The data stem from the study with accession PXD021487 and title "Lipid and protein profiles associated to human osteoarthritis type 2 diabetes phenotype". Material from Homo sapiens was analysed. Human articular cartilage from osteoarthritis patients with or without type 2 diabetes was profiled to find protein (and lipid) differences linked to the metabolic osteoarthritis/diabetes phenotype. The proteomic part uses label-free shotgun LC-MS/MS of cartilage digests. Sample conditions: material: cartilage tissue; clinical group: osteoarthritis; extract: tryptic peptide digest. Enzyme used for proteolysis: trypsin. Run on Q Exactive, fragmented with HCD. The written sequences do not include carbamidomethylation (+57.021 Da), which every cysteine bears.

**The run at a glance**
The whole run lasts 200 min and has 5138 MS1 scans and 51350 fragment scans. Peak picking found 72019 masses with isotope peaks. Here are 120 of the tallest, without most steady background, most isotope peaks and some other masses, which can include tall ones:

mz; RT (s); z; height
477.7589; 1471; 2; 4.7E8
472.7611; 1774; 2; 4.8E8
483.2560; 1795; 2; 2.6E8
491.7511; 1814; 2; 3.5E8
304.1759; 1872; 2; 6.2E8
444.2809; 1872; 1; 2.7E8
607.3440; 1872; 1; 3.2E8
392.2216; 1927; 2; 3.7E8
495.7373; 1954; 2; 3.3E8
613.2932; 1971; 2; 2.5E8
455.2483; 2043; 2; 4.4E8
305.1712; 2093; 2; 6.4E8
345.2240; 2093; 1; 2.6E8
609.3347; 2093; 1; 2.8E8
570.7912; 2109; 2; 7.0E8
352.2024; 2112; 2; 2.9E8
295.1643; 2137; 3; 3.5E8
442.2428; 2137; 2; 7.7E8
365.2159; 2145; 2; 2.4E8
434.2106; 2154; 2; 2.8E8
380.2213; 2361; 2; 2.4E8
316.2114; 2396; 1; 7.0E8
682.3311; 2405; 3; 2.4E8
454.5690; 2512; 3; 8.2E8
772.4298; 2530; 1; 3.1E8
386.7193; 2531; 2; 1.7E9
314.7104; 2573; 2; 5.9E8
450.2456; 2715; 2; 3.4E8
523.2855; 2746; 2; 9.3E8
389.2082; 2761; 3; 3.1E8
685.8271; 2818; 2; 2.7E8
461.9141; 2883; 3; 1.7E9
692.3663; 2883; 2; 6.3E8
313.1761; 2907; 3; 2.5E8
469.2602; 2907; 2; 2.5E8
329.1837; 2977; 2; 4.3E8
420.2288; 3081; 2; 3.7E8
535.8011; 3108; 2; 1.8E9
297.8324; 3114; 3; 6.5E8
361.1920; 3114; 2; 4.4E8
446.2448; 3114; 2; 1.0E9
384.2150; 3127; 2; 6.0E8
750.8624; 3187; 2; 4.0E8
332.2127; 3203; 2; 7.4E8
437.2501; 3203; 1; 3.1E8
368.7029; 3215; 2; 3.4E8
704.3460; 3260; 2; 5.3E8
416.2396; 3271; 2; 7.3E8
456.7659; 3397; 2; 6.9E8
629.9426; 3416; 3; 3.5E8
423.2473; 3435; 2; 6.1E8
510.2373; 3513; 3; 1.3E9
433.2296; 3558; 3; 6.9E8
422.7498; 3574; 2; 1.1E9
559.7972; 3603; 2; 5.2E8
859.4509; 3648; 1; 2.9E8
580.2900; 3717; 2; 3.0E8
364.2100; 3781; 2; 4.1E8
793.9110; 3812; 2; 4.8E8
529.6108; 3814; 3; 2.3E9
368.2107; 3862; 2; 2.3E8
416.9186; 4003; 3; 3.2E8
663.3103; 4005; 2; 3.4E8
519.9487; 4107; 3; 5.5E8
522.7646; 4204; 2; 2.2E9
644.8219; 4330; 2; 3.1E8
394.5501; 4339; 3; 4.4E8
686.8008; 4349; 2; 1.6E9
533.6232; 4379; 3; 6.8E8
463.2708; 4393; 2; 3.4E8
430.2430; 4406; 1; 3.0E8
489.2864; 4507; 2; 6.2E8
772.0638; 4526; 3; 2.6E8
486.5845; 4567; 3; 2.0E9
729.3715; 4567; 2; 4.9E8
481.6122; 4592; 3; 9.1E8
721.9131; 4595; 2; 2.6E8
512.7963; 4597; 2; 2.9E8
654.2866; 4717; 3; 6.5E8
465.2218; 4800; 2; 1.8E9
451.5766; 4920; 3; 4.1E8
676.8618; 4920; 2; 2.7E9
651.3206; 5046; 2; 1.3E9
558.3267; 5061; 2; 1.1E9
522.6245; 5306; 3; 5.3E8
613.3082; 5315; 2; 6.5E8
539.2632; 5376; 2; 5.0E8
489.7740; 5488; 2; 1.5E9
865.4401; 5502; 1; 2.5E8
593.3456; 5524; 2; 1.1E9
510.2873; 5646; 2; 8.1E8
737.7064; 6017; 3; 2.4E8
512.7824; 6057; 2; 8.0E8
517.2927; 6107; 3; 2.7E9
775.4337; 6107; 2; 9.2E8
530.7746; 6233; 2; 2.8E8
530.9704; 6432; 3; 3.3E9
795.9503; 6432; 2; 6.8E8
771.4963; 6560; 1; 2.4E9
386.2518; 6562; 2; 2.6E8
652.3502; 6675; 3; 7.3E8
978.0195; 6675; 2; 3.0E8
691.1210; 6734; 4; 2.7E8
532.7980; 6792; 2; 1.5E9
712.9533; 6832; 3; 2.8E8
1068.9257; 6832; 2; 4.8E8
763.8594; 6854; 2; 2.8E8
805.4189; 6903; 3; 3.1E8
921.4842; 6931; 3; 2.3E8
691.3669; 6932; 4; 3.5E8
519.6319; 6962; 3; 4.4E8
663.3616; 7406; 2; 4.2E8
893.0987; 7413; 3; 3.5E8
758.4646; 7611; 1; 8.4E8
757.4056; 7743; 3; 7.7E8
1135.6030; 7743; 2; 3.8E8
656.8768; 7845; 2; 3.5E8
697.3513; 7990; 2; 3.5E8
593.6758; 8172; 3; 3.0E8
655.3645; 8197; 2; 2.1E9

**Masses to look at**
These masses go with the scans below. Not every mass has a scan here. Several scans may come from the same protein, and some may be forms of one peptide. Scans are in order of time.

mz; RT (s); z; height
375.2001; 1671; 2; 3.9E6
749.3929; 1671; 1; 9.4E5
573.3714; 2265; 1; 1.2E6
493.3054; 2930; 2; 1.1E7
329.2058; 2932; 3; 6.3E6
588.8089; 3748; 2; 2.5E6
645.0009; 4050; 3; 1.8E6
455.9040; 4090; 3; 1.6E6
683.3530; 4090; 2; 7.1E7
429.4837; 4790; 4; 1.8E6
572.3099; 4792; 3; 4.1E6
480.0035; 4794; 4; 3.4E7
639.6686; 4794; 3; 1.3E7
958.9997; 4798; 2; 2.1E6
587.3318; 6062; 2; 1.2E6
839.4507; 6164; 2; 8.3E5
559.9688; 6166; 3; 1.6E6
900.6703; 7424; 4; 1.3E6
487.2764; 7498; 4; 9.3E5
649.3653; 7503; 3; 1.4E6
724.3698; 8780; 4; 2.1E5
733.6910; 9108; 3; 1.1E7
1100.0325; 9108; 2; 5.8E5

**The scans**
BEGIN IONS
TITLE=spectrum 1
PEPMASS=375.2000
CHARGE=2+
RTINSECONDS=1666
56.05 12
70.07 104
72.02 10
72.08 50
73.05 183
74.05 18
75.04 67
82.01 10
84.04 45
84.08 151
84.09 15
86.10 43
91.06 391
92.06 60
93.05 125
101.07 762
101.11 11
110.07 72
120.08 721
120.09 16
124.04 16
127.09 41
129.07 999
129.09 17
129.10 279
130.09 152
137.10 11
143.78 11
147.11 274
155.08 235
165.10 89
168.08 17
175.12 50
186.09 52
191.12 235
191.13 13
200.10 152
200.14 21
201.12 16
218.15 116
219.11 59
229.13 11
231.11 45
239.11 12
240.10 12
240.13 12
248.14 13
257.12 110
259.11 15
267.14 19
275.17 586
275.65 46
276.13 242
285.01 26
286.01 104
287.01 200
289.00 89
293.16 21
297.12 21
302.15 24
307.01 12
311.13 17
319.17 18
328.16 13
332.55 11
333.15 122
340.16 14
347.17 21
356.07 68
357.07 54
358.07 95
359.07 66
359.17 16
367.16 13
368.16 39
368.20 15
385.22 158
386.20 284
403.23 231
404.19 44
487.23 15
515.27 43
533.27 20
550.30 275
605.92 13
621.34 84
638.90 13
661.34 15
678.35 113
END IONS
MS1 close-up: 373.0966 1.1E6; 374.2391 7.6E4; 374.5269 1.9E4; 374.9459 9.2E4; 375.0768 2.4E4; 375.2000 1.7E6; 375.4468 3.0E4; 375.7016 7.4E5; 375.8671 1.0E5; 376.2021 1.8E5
Leading candidate: AGAFQGAK
Probability: 0.99
From: Chondroadherin (CHAD, O15335)
Peaks accounted for: 129.07 = b2; 101.07 = a2; 120.08 = imm F; 275.17 = y3; 386.20 = y4-NH3; 129.10 = y1-H2O; 550.30 = y5; 147.11 = y1; 276.13 = int FQ; 191.12 = int AF-CO; 403.23 = y4; 385.22 = y4-H2O; 200.10 = b3; 130.09 = y1-NH3; 84.08 = imm K-NH3; 333.15 = int FQG; 218.15 = y2; 678.35 = y7; 257.12 = int QGA; 621.34 = y6; 219.11 = int AF; 186.09 = int QG; 275.65 = y5++; 84.04 = imm Q-NH3; 404.19 = int GAFQ; 347.17 = b4; 200.14 = y2-H2O; 533.27 = y5-NH3; 267.14 = y5-NH3++; 319.17 = a4; 201.12 = y2-NH3; 661.34 = y7-NH3; 248.14 = int FQ-CO; 101.11 = imm K

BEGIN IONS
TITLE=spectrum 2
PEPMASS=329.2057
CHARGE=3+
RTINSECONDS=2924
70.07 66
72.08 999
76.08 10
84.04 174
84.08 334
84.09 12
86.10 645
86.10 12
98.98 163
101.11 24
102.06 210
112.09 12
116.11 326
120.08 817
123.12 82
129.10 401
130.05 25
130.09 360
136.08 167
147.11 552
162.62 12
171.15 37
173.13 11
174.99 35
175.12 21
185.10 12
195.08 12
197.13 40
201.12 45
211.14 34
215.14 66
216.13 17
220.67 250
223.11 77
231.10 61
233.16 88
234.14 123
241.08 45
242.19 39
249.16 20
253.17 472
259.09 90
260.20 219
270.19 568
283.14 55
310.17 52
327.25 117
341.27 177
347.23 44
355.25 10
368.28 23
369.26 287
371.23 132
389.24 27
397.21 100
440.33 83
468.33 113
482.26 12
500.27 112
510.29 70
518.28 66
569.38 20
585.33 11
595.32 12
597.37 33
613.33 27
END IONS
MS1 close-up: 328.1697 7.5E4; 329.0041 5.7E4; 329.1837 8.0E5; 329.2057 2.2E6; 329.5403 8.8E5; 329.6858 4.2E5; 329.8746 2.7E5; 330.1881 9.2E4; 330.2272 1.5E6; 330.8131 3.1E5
Leading candidate: LRVVEELK
Probability: 0.99
From: Chondroadherin (CHAD, O15335)
Peaks accounted for: 72.08 = imm V; 86.10 = imm L/I; 270.19 = b2; 147.11 = y1; 253.17 = b2-NH3; 129.10 = y1-H2O; 130.09 = y1-NH3; 84.08 = imm K-NH3; 369.26 = b3; 260.20 = y2; 102.06 = imm E; 341.27 = a3; 84.04 = imm E-H2O; 371.23 = y3-H2O; 468.33 = b4; 500.27 = y4-H2O; 259.09 = int EE; 440.33 = a4; 518.28 = y4; 231.10 = int EE-CO; 241.08 = int EE-H2O; 242.19 = y2-H2O; 597.37 = b5; 389.24 = y3; 101.11 = imm K; 569.38 = a5; 112.09 = imm R-NH3; 355.25 = int RVV

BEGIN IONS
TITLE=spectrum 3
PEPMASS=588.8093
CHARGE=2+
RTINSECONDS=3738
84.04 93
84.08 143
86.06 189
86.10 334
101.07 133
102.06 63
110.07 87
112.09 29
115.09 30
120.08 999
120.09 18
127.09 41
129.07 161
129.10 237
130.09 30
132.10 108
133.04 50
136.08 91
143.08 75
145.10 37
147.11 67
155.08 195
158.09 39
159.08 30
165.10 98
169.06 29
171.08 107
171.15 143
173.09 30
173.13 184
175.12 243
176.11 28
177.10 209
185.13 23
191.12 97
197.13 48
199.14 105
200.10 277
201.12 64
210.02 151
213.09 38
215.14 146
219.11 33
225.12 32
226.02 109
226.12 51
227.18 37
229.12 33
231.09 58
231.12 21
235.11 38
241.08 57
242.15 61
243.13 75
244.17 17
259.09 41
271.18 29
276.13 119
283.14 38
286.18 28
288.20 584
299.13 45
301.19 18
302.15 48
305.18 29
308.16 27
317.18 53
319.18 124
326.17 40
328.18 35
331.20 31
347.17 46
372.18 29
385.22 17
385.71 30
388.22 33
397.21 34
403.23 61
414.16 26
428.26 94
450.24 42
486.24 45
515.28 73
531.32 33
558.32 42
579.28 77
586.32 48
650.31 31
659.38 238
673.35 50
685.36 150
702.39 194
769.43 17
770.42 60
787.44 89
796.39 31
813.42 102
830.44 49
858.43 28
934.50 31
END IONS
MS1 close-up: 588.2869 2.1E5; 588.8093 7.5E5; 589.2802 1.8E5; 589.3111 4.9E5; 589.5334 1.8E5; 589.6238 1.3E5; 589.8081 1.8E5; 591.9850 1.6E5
Compared with scan 1, this peptide measures about 427.22 Da heavier. Shared peaks include scan 1's b2, b3 and b4. Shifted by that mass: that scan's y3 to 702.39 (y6 here), y4 to 830.44 (y7 here).
Leading candidate: AGAFQGAK[Carbamyl]DLR
Probability: 0.65
Could also be: none of these (confidence 0.35)
From: Chondroadherin (CHAD, O15335), if the peptide is right
Peaks accounted for: 120.08 = imm F; 288.20 = y2; 86.10 = imm L/I; 200.10 = b3; 175.12 = y1; 702.39 = y6; 129.07 = b2; 685.36 = y6-NH3; 101.07 = a2; 319.18 = a4; 276.13 = int GAF; 813.42 = y7-NH3; 84.04 = imm Q-NH3; 403.23 = y3; 830.44 = y7; 347.17 = b4; 158.09 = y1-NH3; 271.18 = y2-NH3; 112.09 = imm R-NH3; 385.22 = y3-H2O

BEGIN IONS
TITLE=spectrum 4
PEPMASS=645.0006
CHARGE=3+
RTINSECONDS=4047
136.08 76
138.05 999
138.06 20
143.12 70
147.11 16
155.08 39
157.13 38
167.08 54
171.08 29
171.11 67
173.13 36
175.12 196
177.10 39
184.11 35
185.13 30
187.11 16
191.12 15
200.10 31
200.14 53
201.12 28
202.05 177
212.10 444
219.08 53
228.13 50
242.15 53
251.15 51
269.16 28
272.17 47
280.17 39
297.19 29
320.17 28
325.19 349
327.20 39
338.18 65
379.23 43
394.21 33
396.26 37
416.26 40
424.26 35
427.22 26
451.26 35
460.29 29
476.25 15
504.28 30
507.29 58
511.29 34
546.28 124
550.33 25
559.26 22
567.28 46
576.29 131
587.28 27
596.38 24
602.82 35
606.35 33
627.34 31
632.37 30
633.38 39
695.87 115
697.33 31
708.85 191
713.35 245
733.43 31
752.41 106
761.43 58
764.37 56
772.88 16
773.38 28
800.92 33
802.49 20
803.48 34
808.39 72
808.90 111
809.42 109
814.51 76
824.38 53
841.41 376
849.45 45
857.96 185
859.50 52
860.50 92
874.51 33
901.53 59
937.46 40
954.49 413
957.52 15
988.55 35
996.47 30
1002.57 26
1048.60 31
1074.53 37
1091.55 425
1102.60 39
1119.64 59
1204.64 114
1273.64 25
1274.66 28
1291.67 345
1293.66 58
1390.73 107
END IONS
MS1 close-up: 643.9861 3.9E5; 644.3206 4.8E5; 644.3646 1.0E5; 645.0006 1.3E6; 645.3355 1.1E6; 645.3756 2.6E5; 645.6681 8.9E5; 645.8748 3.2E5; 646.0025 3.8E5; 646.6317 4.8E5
Leading candidate: AM[Oxidation]PNLVSLHLQHCQIR
Probability: 0.99
From: Chondroadherin (CHAD, O15335)
Peaks accounted for: 212.10 = int PN; 1091.55 = y8; 954.49 = y7; 841.41 = y6; 325.19 = int PNL; 1291.67 = y10; 713.35 = y5; 175.12 = y1; 857.96 = y14++; 576.29 = y4; 546.28 = y8++; 695.87 = y11++; 1204.64 = y9; 1390.73 = y11; 752.41 = y12++; 338.18 = int SLH; 242.15 = int LQ; 824.38 = y6-NH3; 200.14 = int NL-CO; 219.08 = b2; 251.15 = int LH; 228.13 = int NL; 849.45 = y14-NH3++; 416.26 = y3; 327.20 = int NLV; 155.08 = b2-CH4SO; 1074.53 = y8-NH3; 173.13 = int SL-CO; 184.11 = int PN-CO; 602.82 = y9++; 451.26 = int SLHL; 424.26 = int PNLV; 511.29 = int PNLVS; 800.92 = y13-NH3++; 201.12 = int SL; 320.17 = int SLH-H2O; 559.26 = y4-NH3; 187.11 = int VS

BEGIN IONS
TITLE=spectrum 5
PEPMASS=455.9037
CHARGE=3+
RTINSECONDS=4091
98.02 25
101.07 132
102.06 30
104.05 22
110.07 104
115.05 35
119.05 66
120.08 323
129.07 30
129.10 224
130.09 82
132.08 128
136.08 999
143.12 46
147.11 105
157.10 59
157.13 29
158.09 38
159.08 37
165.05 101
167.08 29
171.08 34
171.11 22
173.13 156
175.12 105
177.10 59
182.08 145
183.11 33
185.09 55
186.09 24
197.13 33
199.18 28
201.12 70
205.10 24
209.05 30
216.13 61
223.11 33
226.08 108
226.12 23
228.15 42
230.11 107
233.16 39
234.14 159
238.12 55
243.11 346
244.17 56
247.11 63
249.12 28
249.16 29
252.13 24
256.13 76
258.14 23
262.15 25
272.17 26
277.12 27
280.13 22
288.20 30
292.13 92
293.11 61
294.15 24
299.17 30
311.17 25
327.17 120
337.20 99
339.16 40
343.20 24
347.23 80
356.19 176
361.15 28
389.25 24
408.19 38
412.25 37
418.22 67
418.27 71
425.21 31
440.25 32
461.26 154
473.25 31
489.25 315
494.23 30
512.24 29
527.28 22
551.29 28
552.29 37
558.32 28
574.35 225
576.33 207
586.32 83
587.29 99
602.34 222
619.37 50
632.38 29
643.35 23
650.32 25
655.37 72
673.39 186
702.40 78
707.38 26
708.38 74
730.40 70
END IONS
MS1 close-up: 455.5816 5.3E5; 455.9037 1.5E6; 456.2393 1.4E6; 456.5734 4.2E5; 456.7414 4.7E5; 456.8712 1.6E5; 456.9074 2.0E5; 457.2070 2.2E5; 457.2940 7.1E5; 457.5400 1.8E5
Leading candidate: NQLSSYPSAALSK
Probability: 0.99
From: Chondroadherin (CHAD, O15335)
Peaks accounted for: 136.08 = imm Y; 243.11 = b2; 129.10 = y1-H2O; 576.33 = y6; 673.39 = y7; 356.19 = b3; 234.14 = y2; 101.07 = imm Q; 327.17 = int PSAA; 226.08 = b2-NH3; 230.11 = int SAA; 147.11 = y1; 337.20 = y7++; 130.09 = y1-NH3; 347.23 = y3; 256.13 = int PSA; 655.37 = y7-H2O; 418.27 = y4; 201.12 = y4-NH3++; 216.13 = y2-H2O; 238.12 = int PSA-H2O; 339.16 = b3-NH3; 440.25 = int PSAAL; 425.21 = b4-H2O; 512.24 = b5-H2O; 558.32 = y6-H2O; 343.20 = int SAAL; 527.28 = int PSAALS

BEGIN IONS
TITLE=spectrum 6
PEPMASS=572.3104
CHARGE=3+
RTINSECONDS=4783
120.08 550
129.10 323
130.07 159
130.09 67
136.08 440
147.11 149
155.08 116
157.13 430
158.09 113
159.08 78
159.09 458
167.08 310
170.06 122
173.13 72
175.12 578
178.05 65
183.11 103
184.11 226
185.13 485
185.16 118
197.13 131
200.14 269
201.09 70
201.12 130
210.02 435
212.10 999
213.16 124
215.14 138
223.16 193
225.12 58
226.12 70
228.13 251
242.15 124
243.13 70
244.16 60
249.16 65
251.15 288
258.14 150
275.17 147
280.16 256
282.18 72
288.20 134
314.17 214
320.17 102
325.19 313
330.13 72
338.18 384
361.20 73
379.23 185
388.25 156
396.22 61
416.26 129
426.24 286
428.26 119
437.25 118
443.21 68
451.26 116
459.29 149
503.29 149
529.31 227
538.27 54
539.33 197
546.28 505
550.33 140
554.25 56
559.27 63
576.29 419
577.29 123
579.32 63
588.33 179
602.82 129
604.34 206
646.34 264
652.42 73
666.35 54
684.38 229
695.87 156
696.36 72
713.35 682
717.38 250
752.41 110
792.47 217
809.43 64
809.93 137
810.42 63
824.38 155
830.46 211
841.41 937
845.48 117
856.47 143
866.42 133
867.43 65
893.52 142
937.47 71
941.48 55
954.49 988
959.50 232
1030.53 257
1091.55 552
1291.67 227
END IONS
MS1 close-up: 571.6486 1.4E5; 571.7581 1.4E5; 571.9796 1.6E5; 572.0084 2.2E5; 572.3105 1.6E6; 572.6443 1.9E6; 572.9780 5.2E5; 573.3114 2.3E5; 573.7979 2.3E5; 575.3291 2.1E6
Compared with scan 4, the neutral mass is about 218.07 Da lighter. Shared peaks include that scan's y6, y7, y8, y8++, y9++, y10, y11++ and y12++.
Leading candidate: PNLVSLHLQHCQIR
Probability: 0.99
From: Chondroadherin (CHAD, O15335)
Peaks accounted for: 212.10 = b2; 954.49 = y7; 841.41 = y6; 713.35 = y5; 175.12 = y1; 1091.55 = y8; 546.28 = y8++; 576.29 = y4; 338.18 = int SLH; 325.19 = b3; 646.34 = y10++; 1291.67 = y10; 184.11 = a2; 695.87 = y11++; 824.38 = y6-NH3; 288.20 = y2; 416.26 = y3; 602.82 = y9++; 437.25 = int VSLH; 451.26 = int SLHL; 158.09 = y1-NH3; 752.41 = y12++; 320.17 = int SLH-H2O; 937.47 = y7-NH3; 809.43 = y13++

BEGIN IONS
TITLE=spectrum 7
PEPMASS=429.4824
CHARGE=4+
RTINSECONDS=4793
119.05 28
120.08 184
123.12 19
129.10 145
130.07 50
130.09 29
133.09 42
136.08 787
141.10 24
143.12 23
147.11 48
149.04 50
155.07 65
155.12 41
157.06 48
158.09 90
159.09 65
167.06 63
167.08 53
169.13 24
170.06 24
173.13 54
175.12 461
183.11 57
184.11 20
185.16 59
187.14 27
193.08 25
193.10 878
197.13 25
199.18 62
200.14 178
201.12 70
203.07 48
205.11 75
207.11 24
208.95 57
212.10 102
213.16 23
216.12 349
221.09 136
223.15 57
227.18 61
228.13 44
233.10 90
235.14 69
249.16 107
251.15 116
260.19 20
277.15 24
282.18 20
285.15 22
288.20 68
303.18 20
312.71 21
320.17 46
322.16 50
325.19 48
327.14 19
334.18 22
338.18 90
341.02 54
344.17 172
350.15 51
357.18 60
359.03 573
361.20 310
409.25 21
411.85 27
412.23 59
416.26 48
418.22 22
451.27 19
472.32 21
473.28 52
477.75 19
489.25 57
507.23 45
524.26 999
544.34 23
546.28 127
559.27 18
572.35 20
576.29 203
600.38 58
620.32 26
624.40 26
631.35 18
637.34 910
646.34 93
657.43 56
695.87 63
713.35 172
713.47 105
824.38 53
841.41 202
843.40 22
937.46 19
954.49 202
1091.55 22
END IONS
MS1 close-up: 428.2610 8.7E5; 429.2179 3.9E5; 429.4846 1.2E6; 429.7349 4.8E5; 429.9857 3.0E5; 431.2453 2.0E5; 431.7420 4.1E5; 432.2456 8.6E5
Same neutral mass as scan 6, in a different charge state and at about the same time. Shared peaks include that scan's y4, y5, y6, y7, y8, y8++, y10++ and y11++.
Leading candidate: PNLVSLHLQHCQIR
Probability: 0.99
From: Chondroadherin (CHAD, O15335)
Peaks accounted for: 175.12 = y1; 576.29 = y4; 841.41 = y6; 954.49 = y7; 713.35 = y5; 546.28 = y8++; 212.10 = b2; 646.34 = y10++; 338.18 = int SLH; 158.09 = y1-NH3; 288.20 = y2; 695.87 = y11++; 357.18 = y5++; 824.38 = y6-NH3; 416.26 = y3; 325.19 = b3; 320.17 = int SLH-H2O; 1091.55 = y8; 184.11 = a2; 937.46 = y7-NH3; 477.75 = y7++; 451.27 = int SLHL; 559.27 = y4-NH3

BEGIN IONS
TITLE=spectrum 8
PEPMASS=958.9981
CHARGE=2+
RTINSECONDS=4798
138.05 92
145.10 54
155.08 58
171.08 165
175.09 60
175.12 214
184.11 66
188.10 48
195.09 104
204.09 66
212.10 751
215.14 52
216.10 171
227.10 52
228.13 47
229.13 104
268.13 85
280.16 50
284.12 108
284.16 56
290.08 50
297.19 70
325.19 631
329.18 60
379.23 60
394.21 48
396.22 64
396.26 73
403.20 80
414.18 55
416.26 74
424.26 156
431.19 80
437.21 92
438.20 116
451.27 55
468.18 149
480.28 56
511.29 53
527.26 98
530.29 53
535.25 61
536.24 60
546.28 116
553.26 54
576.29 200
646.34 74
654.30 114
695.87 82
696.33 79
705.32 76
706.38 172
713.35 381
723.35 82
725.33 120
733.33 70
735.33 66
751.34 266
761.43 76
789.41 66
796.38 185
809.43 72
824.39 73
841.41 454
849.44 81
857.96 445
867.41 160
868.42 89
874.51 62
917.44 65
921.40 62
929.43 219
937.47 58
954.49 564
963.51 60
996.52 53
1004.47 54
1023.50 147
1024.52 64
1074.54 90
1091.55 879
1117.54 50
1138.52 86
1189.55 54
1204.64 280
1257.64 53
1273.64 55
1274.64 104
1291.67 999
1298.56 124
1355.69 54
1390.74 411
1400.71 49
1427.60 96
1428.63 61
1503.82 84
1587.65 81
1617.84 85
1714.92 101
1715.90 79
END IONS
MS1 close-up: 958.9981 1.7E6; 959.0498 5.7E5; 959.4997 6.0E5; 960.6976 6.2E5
Relative to scan 4, the neutral mass is about 16.00 Da lighter. Shared peaks include scan 4's y6, y7, y8, y8++, y10, y11, y11++ and y14++.
Leading candidate: AMPNLVSLHLQHCQIR
Probability: 0.99
From: Chondroadherin (CHAD, O15335)
Peaks accounted for: 1291.67 = y10; 1091.55 = y8; 212.10 = int PN; 325.19 = int PNL; 954.49 = y7; 841.41 = y6; 857.96 = y14++; 1390.74 = y11; 713.35 = y5; 1204.64 = b11; 175.12 = y1; 576.29 = y4; 424.26 = int PNLV; 546.28 = y8++; 1274.64 = y10-NH3; 1714.92 = y14; 527.26 = b5; 1617.84 = y13; 1503.82 = y12; 695.87 = y11++; 849.44 = y14-NH3++; 696.33 = b7-NH3; 416.26 = y3; 646.34 = y10++; 824.39 = y6-NH3; 809.43 = y13++; 184.11 = int PN-CO; 175.09 = a2; 963.51 = b9; 937.47 = y7-NH3; 414.18 = b4; 1273.64 = y10-H2O; 451.27 = int SLHL; 511.29 = int PNLVS; 530.29 = b10-NH3++; 228.13 = int NL

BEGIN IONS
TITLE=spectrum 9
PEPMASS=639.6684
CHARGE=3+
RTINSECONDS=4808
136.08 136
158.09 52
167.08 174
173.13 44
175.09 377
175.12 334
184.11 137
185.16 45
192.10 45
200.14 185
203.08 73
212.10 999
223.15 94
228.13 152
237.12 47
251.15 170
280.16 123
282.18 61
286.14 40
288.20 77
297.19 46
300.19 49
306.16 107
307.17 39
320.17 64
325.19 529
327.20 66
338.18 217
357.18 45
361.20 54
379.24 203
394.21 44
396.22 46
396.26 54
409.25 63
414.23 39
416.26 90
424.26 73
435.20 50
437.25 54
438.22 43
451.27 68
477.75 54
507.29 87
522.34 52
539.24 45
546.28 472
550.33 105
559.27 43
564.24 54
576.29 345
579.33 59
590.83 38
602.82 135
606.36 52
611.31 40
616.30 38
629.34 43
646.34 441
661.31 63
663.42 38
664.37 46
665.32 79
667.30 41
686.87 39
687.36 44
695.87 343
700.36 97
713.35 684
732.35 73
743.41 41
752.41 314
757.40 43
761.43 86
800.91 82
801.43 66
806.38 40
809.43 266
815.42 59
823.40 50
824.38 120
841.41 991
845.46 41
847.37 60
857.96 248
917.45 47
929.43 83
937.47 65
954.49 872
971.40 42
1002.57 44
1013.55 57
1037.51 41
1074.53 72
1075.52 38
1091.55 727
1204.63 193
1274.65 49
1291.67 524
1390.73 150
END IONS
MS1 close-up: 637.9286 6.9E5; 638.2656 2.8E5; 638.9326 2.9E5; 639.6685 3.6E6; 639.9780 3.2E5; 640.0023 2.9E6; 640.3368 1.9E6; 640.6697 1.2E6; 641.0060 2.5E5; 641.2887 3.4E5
The same neutral mass as scan 8, at another charge and at about the same time. Recurring here: scan 8's y8, y8++, y10, y10++, y11, y11++, y13++ and y14++.
Leading candidate: AMPNLVSLHLQHCQIR
Probability: 0.99
From: Chondroadherin (CHAD, O15335)
Peaks accounted for: 212.10 = int PN; 841.41 = y6; 954.49 = y7; 1091.55 = y8; 713.35 = y5; 325.19 = int PNL; 1291.67 = y10; 546.28 = y8++; 646.34 = y10++; 175.09 = a2; 576.29 = y4; 695.87 = y11++; 175.12 = y1; 752.41 = y12++; 809.43 = y13++; 857.96 = y14++; 338.18 = int SLH; 200.14 = int NL-CO; 251.15 = int LH; 228.13 = int NL; 1390.73 = y11; 184.11 = int PN-CO; 824.38 = y6-NH3; 223.15 = int LH-CO; 416.26 = y3; 800.91 = y13-NH3++; 288.20 = y2; 424.26 = int PNLV; 203.08 = b2; 1074.53 = y8-NH3; 451.27 = int SLHL; 327.20 = int NLV; 937.47 = y7-NH3; 320.17 = int SLH-H2O; 282.18 = int LVS-H2O; 437.25 = int VSLH; 477.75 = y7++; 158.09 = y1-NH3; 1274.65 = y10-NH3; 300.19 = int LVS; 539.24 = int LQHC; 357.18 = y5++; 687.36 = y11-NH3++; 559.27 = y4-NH3; 414.23 = int NLVS; 686.87 = y11-H2O++

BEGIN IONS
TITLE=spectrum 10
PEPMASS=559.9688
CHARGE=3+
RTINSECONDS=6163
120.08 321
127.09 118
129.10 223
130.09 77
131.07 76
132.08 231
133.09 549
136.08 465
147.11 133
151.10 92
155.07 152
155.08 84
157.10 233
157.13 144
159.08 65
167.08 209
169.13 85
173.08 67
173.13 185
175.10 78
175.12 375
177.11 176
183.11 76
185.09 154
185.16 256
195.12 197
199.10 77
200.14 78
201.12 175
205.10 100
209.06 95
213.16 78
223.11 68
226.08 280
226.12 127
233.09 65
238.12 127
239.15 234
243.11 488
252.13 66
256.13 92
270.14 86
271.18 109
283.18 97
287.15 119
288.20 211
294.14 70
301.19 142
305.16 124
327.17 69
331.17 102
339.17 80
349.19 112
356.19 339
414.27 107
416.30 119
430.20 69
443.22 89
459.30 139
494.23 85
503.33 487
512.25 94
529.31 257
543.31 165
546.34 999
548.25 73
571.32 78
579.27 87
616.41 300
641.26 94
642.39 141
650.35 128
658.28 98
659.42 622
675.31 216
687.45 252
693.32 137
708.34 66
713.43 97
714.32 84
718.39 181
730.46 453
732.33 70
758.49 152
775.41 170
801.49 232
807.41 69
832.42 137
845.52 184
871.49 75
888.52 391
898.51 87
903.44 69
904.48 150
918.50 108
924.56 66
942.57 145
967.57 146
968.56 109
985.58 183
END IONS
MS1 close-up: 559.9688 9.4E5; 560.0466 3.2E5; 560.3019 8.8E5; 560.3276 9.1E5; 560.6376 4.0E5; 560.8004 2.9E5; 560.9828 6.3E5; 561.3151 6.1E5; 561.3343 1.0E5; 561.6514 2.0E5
Relative to scan 5, this peptide measures about 312.20 Da heavier. Shared peaks include that scan's b2 and b3. Moved by the same mass: that scan's y1 to 459.30 (y3 here), y2 to 546.34 (y4 here), y3 to 659.42 (y5 here), y4 to 730.46 (y6 here), y7 to 985.58 (y9 here).
Leading candidate: NQLSSYPSAALSK[Carbamyl]LR
Probability: 0.90
From: Chondroadherin (CHAD, O15335)
Peaks accounted for: 546.34 = y4; 659.42 = y5; 243.11 = b2; 136.08 = imm Y; 730.46 = y6; 175.12 = y1; 356.19 = b3; 226.08 = b2-NH3; 529.31 = y4-NH3; 157.10 = int PS-CO; 801.49 = y7; 675.31 = b6-H2O; 288.20 = y2; 167.08 = int PS-H2O; 173.13 = int LS-CO; 985.58 = y9; 201.12 = int LS; 185.09 = int PS; 967.57 = y9-H2O; 642.39 = y5-NH3; 459.30 = y3; 693.32 = b6; 238.12 = int PSA-H2O; 968.56 = y9-NH3; 271.18 = y2-NH3; 713.43 = y6-NH3; 512.25 = b5-H2O; 256.13 = int PSA; 443.22 = b4; 339.17 = b3-NH3; 183.11 = int LS-H2O; 871.49 = y8-NH3; 327.17 = int PSAA; 159.08 = int SA

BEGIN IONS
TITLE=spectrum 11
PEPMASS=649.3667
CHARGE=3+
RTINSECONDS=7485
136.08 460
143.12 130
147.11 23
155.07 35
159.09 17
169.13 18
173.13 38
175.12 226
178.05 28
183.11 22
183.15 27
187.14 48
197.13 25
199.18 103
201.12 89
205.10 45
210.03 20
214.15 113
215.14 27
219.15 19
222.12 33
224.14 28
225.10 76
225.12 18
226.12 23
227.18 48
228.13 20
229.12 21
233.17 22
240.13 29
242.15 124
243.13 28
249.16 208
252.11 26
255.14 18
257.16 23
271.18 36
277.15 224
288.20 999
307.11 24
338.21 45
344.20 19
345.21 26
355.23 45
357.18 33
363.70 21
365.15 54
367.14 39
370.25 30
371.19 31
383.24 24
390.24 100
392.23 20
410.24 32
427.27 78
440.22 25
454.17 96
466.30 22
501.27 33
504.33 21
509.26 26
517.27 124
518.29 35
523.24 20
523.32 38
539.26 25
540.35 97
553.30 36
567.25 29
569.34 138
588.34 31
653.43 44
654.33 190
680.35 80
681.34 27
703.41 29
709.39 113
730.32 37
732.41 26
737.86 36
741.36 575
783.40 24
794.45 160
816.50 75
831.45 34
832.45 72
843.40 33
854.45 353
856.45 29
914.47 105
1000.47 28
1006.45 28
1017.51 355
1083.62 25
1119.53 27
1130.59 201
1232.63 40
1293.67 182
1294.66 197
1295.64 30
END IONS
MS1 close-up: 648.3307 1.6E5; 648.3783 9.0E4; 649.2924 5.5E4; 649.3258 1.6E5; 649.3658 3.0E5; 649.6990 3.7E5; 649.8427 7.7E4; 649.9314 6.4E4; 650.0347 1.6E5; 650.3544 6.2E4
Leading candidate: GLKQLIYLYLSHNDIR
Probability: 0.99
From: Chondroadherin (CHAD, O15335)
Peaks accounted for: 288.20 = y2; 741.36 = y6; 136.08 = imm Y; 1017.51 = y8; 854.45 = y7; 175.12 = y1; 277.15 = int IY; 249.16 = int IY-CO; 1130.59 = y9; 654.33 = y5; 1293.67 = y10; 143.12 = a2; 517.27 = y4; 242.15 = int QL; 214.15 = int QL-CO; 199.18 = int LI-CO; 390.24 = int LIY; 540.35 = b5; 454.17 = int SHND; 201.12 = int LS; 427.27 = b4; 225.10 = int SH; 816.50 = b7; 227.18 = int LI; 355.23 = int QLI; 653.43 = b6; 367.14 = int HND; 173.13 = int LS-CO; 523.32 = b5-NH3; 553.30 = int IYLY; 271.18 = y2-NH3; 410.24 = b4-NH3; 371.19 = y6++; 370.25 = int LKQ; 1000.47 = y8-NH3; 252.11 = int HN; 509.26 = y8++; 440.22 = int YLY; 257.16 = int KQ; 183.11 = int LS-H2O; 229.12 = int DI

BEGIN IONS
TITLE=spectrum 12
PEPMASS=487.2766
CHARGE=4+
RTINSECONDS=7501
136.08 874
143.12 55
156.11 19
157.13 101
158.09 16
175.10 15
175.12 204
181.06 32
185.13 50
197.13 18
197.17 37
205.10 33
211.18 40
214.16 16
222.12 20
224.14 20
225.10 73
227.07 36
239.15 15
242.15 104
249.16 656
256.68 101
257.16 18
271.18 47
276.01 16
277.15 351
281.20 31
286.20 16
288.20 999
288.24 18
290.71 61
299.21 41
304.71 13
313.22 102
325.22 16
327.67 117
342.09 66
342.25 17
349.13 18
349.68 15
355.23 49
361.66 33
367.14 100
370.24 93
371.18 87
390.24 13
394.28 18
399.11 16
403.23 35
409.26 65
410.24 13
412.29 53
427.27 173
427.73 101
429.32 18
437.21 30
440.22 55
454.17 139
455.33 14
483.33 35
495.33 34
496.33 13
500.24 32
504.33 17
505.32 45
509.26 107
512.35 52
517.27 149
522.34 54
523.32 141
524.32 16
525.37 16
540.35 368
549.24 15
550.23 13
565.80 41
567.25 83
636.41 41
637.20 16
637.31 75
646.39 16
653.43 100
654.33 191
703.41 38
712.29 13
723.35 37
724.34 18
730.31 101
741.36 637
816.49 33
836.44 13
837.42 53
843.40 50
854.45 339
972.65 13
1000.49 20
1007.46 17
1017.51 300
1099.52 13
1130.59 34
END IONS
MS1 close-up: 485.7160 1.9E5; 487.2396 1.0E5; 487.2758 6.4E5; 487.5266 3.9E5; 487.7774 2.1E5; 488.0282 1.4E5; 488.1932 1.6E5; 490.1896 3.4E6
Same neutral mass as scan 11, at another charge and at about the same time. The peaks in common include scan 11's y4, y5, y6, y6++, y7, y8, y8++ and y9.
Leading candidate: GLKQLIYLYLSHNDIR
Probability: 0.99
From: Chondroadherin (CHAD, O15335)
Peaks accounted for: 288.20 = y2; 136.08 = imm Y; 249.16 = int IY-CO; 741.36 = y6; 540.35 = b5; 277.15 = int IY; 854.45 = y7; 1017.51 = y8; 175.12 = y1; 654.33 = y5; 427.27 = b4; 517.27 = y4; 523.32 = b5-NH3; 454.17 = int SHND; 327.67 = y5++; 509.26 = y8++; 242.15 = int QL; 427.73 = y7++; 653.43 = b6; 367.14 = int HND; 370.24 = int LKQ; 371.18 = y6++; 637.31 = y5-NH3; 225.10 = int SH; 409.26 = b4-H2O; 143.12 = a2; 440.22 = int YLY; 522.34 = b5-H2O; 837.42 = y7-NH3; 512.35 = a5; 355.23 = int QLI; 271.18 = y2-NH3; 636.41 = b6-NH3; 299.21 = b3; 565.80 = y9++; 723.35 = y6-H2O; 403.23 = y3; 483.33 = int LKQL; 1130.59 = y9; 816.49 = b7; 500.24 = y4-NH3; 281.20 = b3-H2O; 724.34 = y6-NH3; 257.16 = int KQ; 158.09 = y1-NH3; 214.16 = int QL-CO; 390.24 = int LIY

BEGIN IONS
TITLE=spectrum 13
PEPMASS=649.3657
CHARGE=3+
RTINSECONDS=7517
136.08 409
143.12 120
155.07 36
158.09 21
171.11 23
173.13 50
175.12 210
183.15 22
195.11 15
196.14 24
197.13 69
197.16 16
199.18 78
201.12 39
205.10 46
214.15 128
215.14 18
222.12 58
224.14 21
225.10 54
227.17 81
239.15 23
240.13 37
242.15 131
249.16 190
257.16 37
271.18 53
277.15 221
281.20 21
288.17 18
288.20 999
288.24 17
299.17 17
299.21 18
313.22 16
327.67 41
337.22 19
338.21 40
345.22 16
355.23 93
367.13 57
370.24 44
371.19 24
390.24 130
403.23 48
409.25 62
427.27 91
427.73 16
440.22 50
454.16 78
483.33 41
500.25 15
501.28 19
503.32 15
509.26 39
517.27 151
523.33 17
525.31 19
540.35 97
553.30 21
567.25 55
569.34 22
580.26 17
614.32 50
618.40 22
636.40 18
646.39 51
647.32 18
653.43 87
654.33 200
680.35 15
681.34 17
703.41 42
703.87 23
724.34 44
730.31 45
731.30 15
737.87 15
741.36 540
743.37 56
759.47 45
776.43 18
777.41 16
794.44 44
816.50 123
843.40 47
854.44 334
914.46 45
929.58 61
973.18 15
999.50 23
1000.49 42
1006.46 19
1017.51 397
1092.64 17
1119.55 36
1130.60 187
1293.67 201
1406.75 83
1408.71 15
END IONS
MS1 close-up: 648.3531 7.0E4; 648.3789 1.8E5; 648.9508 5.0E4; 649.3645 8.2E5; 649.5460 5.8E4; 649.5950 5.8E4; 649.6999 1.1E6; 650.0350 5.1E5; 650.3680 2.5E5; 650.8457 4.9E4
Same neutral mass as scan 12, in a different charge state and at about the same time. Shared peaks include scan 12's y5++, y6, y6++, y7, y7++, y8, y8++ and y9.
Leading candidate: GLKQLIYLYLSHNDIR
Probability: 0.99
From: Chondroadherin (CHAD, O15335)
Peaks accounted for: 288.20 = y2; 741.36 = y6; 136.08 = imm Y; 1017.51 = y8; 854.44 = y7; 277.15 = int IY; 175.12 = y1; 1293.67 = y10; 654.33 = y5; 249.16 = int IY-CO; 1130.60 = y9; 517.27 = y4; 242.15 = int QL; 390.24 = int LIY; 214.15 = int QL-CO; 816.50 = b7; 143.12 = a2; 540.35 = b5; 355.23 = int QLI; 427.27 = b4; 653.43 = b6; 1406.75 = y11; 227.17 = int LI; 199.18 = int LI-CO; 409.25 = b4-H2O; 929.58 = b8; 367.13 = int HND; 225.10 = int SH; 271.18 = y2-NH3; 173.13 = int LS-CO; 403.23 = y3; 370.24 = int LKQ; 724.34 = y6-NH3; 1000.49 = y8-NH3; 327.67 = y5++; 483.33 = int LKQL; 201.12 = int LS; 509.26 = y8++; 257.16 = int KQ; 371.19 = y6++; 171.11 = b2; 999.50 = y8-H2O; 703.87 = y11++; 553.30 = int IYLY; 281.20 = b3-H2O; 158.09 = y1-NH3; 647.32 = y10++; 299.21 = b3; 636.40 = b6-NH3; 523.33 = b5-NH3; 1092.64 = b9; 427.73 = y7++; 503.32 = int LIYL; 500.25 = y4-NH3

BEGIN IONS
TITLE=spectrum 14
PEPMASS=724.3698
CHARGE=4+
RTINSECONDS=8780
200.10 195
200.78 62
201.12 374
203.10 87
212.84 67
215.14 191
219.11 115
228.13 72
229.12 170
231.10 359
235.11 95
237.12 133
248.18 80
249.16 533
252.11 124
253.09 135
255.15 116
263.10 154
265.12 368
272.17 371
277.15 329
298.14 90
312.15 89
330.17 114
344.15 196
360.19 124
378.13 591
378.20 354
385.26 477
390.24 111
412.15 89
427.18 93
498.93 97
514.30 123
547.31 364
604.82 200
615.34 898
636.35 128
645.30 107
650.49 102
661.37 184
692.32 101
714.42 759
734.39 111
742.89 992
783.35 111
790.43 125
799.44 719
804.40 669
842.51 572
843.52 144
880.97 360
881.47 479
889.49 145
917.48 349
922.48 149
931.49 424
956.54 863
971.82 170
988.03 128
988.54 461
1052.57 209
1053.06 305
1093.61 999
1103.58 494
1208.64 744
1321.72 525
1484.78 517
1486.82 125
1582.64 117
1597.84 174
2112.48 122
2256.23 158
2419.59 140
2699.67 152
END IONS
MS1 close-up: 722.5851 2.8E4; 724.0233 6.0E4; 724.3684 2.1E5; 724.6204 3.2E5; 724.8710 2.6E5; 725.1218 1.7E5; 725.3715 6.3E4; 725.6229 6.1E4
Leading candidate: AGAFDDLTELTYLYLDHNKVTELPR
Probability: 0.99
From: Chondroadherin (CHAD, O15335)
Peaks accounted for: 1093.61 = y9; 742.89 = y12++; 615.34 = y5; 956.54 = y8; 714.42 = y6; 1208.64 = y10; 799.44 = y13++; 378.13 = int FDD; 842.51 = y7; 249.16 = int YL-CO; 1321.72 = y11; 1484.78 = y12; 881.47 = y14++ iso1; 385.26 = y3; 931.49 = y15++; 201.12 = int VT; 272.17 = y2; 265.12 = int TY; 547.31 = y9++; 880.97 = y14++; 231.10 = int TE; 378.20 = int LTY; 277.15 = int YL; 1052.57 = y17++; 604.82 = y10++; 344.15 = int DDL; 200.10 = b3; 215.14 = int LT; 661.37 = y11++; 1597.84 = y13; 229.12 = int DL; 263.10 = int FD; 922.48 = y15-H2O++; 253.09 = int DH; 237.12 = int TY-CO; 988.03 = y16++; 790.43 = y13-H2O++; 252.11 = int HN; 360.19 = int LTY-H2O; 514.30 = y4; 255.15 = y2-NH3; 219.11 = int AF; 330.17 = int DLT; 390.24 = int LYL; 734.39 = y12-NH3++; 235.11 = int FD-CO; 312.15 = int DLT-H2O; 203.10 = int TE-CO

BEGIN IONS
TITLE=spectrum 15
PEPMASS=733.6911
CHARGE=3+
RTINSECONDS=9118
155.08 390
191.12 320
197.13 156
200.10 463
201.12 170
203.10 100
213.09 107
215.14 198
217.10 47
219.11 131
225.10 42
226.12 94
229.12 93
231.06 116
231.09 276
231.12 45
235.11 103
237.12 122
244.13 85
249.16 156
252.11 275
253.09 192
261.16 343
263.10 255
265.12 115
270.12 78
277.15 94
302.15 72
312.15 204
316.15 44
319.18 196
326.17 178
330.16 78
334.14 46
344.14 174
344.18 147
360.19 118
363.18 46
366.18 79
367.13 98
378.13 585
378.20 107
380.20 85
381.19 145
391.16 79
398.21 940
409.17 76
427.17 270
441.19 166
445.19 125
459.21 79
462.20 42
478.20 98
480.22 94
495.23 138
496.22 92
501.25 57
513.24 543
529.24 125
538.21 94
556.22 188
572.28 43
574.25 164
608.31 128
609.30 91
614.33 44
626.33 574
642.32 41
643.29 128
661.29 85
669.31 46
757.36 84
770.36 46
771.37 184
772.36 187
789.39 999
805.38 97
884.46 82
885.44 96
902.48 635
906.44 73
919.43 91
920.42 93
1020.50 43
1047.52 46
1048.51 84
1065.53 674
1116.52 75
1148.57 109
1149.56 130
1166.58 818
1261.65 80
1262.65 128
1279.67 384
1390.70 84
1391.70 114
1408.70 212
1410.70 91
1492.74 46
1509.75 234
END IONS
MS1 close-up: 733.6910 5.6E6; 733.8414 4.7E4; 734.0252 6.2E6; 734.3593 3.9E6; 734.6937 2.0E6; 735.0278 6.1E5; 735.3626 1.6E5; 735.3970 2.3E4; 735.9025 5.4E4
Relative to scan 14, this peptide measures about 695.40 Da lighter. Recurring here: that scan's b3. Shifted by that mass: that scan's y9 to 398.21 (y3 here), y10 to 513.24 (y4 here), y11 to 626.33 (y5 here), y12 to 789.39 (y6 here).
Leading candidate: AGAFDDLTELTYLYLDHNK
Probability: 0.99
From: Chondroadherin (CHAD, O15335)
Peaks accounted for: 789.39 = y6; 398.21 = y3; 1166.58 = y9; 1065.53 = y8; 902.48 = y7; 378.13 = int FDD; 626.33 = y5; 513.24 = y4; 200.10 = b3; 1279.67 = y10; 261.16 = y2; 191.12 = int AF-CO; 252.11 = int HN; 263.10 = int FD; 1509.75 = y12; 1408.70 = y11; 312.15 = int DLT-H2O; 215.14 = int LT; 253.09 = int DH; 772.36 = y6-NH3; 771.37 = y6-H2O; 326.17 = int LTE-H2O; 344.14 = int DDL; 201.12 = int DL-CO; 197.13 = int LT-H2O; 249.16 = int YL-CO; 344.18 = int LTE; 381.19 = y3-NH3; 495.23 = y4-H2O; 219.11 = int AF; 1149.56 = y9-NH3; 1262.65 = y10-NH3; 608.31 = y5-H2O; 529.24 = int YLDH; 445.19 = int DDLT; 237.12 = int TY-CO; 360.19 = int LTY-H2O; 231.06 = int DD; 265.12 = int TY; 1391.70 = y11-H2O iso1; 1148.57 = y9-H2O; 378.20 = int LTY; 235.11 = int FD-CO; 367.13 = int DHN; 885.44 = y7-NH3; 277.15 = int YL; 480.22 = int LDHN; 229.12 = int DL; 496.22 = y4-NH3; 609.30 = y5-NH3; 380.20 = y3-H2O; 244.13 = y2-NH3; 1048.51 = y8-NH3; 1390.70 = y11-H2O; 884.46 = y7-H2O; 1261.65 = y10-H2O; 459.21 = int DLTE; 366.18 = int LDH; 391.16 = int GAFD; 330.16 = int DLT; 1116.52 = b11-H2O; 1492.74 = y12-NH3; 1047.52 = y8-H2O; 334.14 = int AFD; 225.10 = int DH-CO; 462.20 = b5

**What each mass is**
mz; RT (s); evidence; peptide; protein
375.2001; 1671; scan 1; AGAFQGAK; CHAD
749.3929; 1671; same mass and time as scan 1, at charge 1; AGAFQGAK; CHAD
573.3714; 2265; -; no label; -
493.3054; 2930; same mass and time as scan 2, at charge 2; LRVVEELK; CHAD
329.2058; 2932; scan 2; LRVVEELK; CHAD
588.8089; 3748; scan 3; AGAFQGAK[Carbamyl]DLR (uncertain); CHAD, if the peptide is right
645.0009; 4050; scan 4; AM[Oxidation]PNLVSLHLQHCQIR; CHAD
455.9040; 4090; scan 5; NQLSSYPSAALSK; CHAD
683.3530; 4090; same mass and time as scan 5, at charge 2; NQLSSYPSAALSK; CHAD
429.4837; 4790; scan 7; PNLVSLHLQHCQIR; CHAD
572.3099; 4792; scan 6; PNLVSLHLQHCQIR; CHAD
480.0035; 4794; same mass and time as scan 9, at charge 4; AMPNLVSLHLQHCQIR; CHAD
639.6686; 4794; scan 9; AMPNLVSLHLQHCQIR; CHAD
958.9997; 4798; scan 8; AMPNLVSLHLQHCQIR; CHAD
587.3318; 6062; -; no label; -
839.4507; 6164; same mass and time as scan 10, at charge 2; NQLSSYPSAALSK[Carbamyl]LR; CHAD
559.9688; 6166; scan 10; NQLSSYPSAALSK[Carbamyl]LR; CHAD
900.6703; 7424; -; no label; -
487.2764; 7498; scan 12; GLKQLIYLYLSHNDIR; CHAD
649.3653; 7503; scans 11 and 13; GLKQLIYLYLSHNDIR; CHAD
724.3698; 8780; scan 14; AGAFDDLTELTYLYLDHNKVTELPR; CHAD
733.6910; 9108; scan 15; AGAFDDLTELTYLYLDHNK; CHAD
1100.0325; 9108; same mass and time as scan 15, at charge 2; AGAFDDLTELTYLYLDHNK; CHAD

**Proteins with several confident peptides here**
- Scans 1, 2, 4, 5, 6, 7, 8, 9, 10, 11, 12, 13, 14 and 15: 9 peptides of Chondroadherin (CHAD, O15335). These scans cover residues 73-88, 97-112, 116-140, 164-171 and 205-225 of its 359 residues. Scan 3 may belong here too.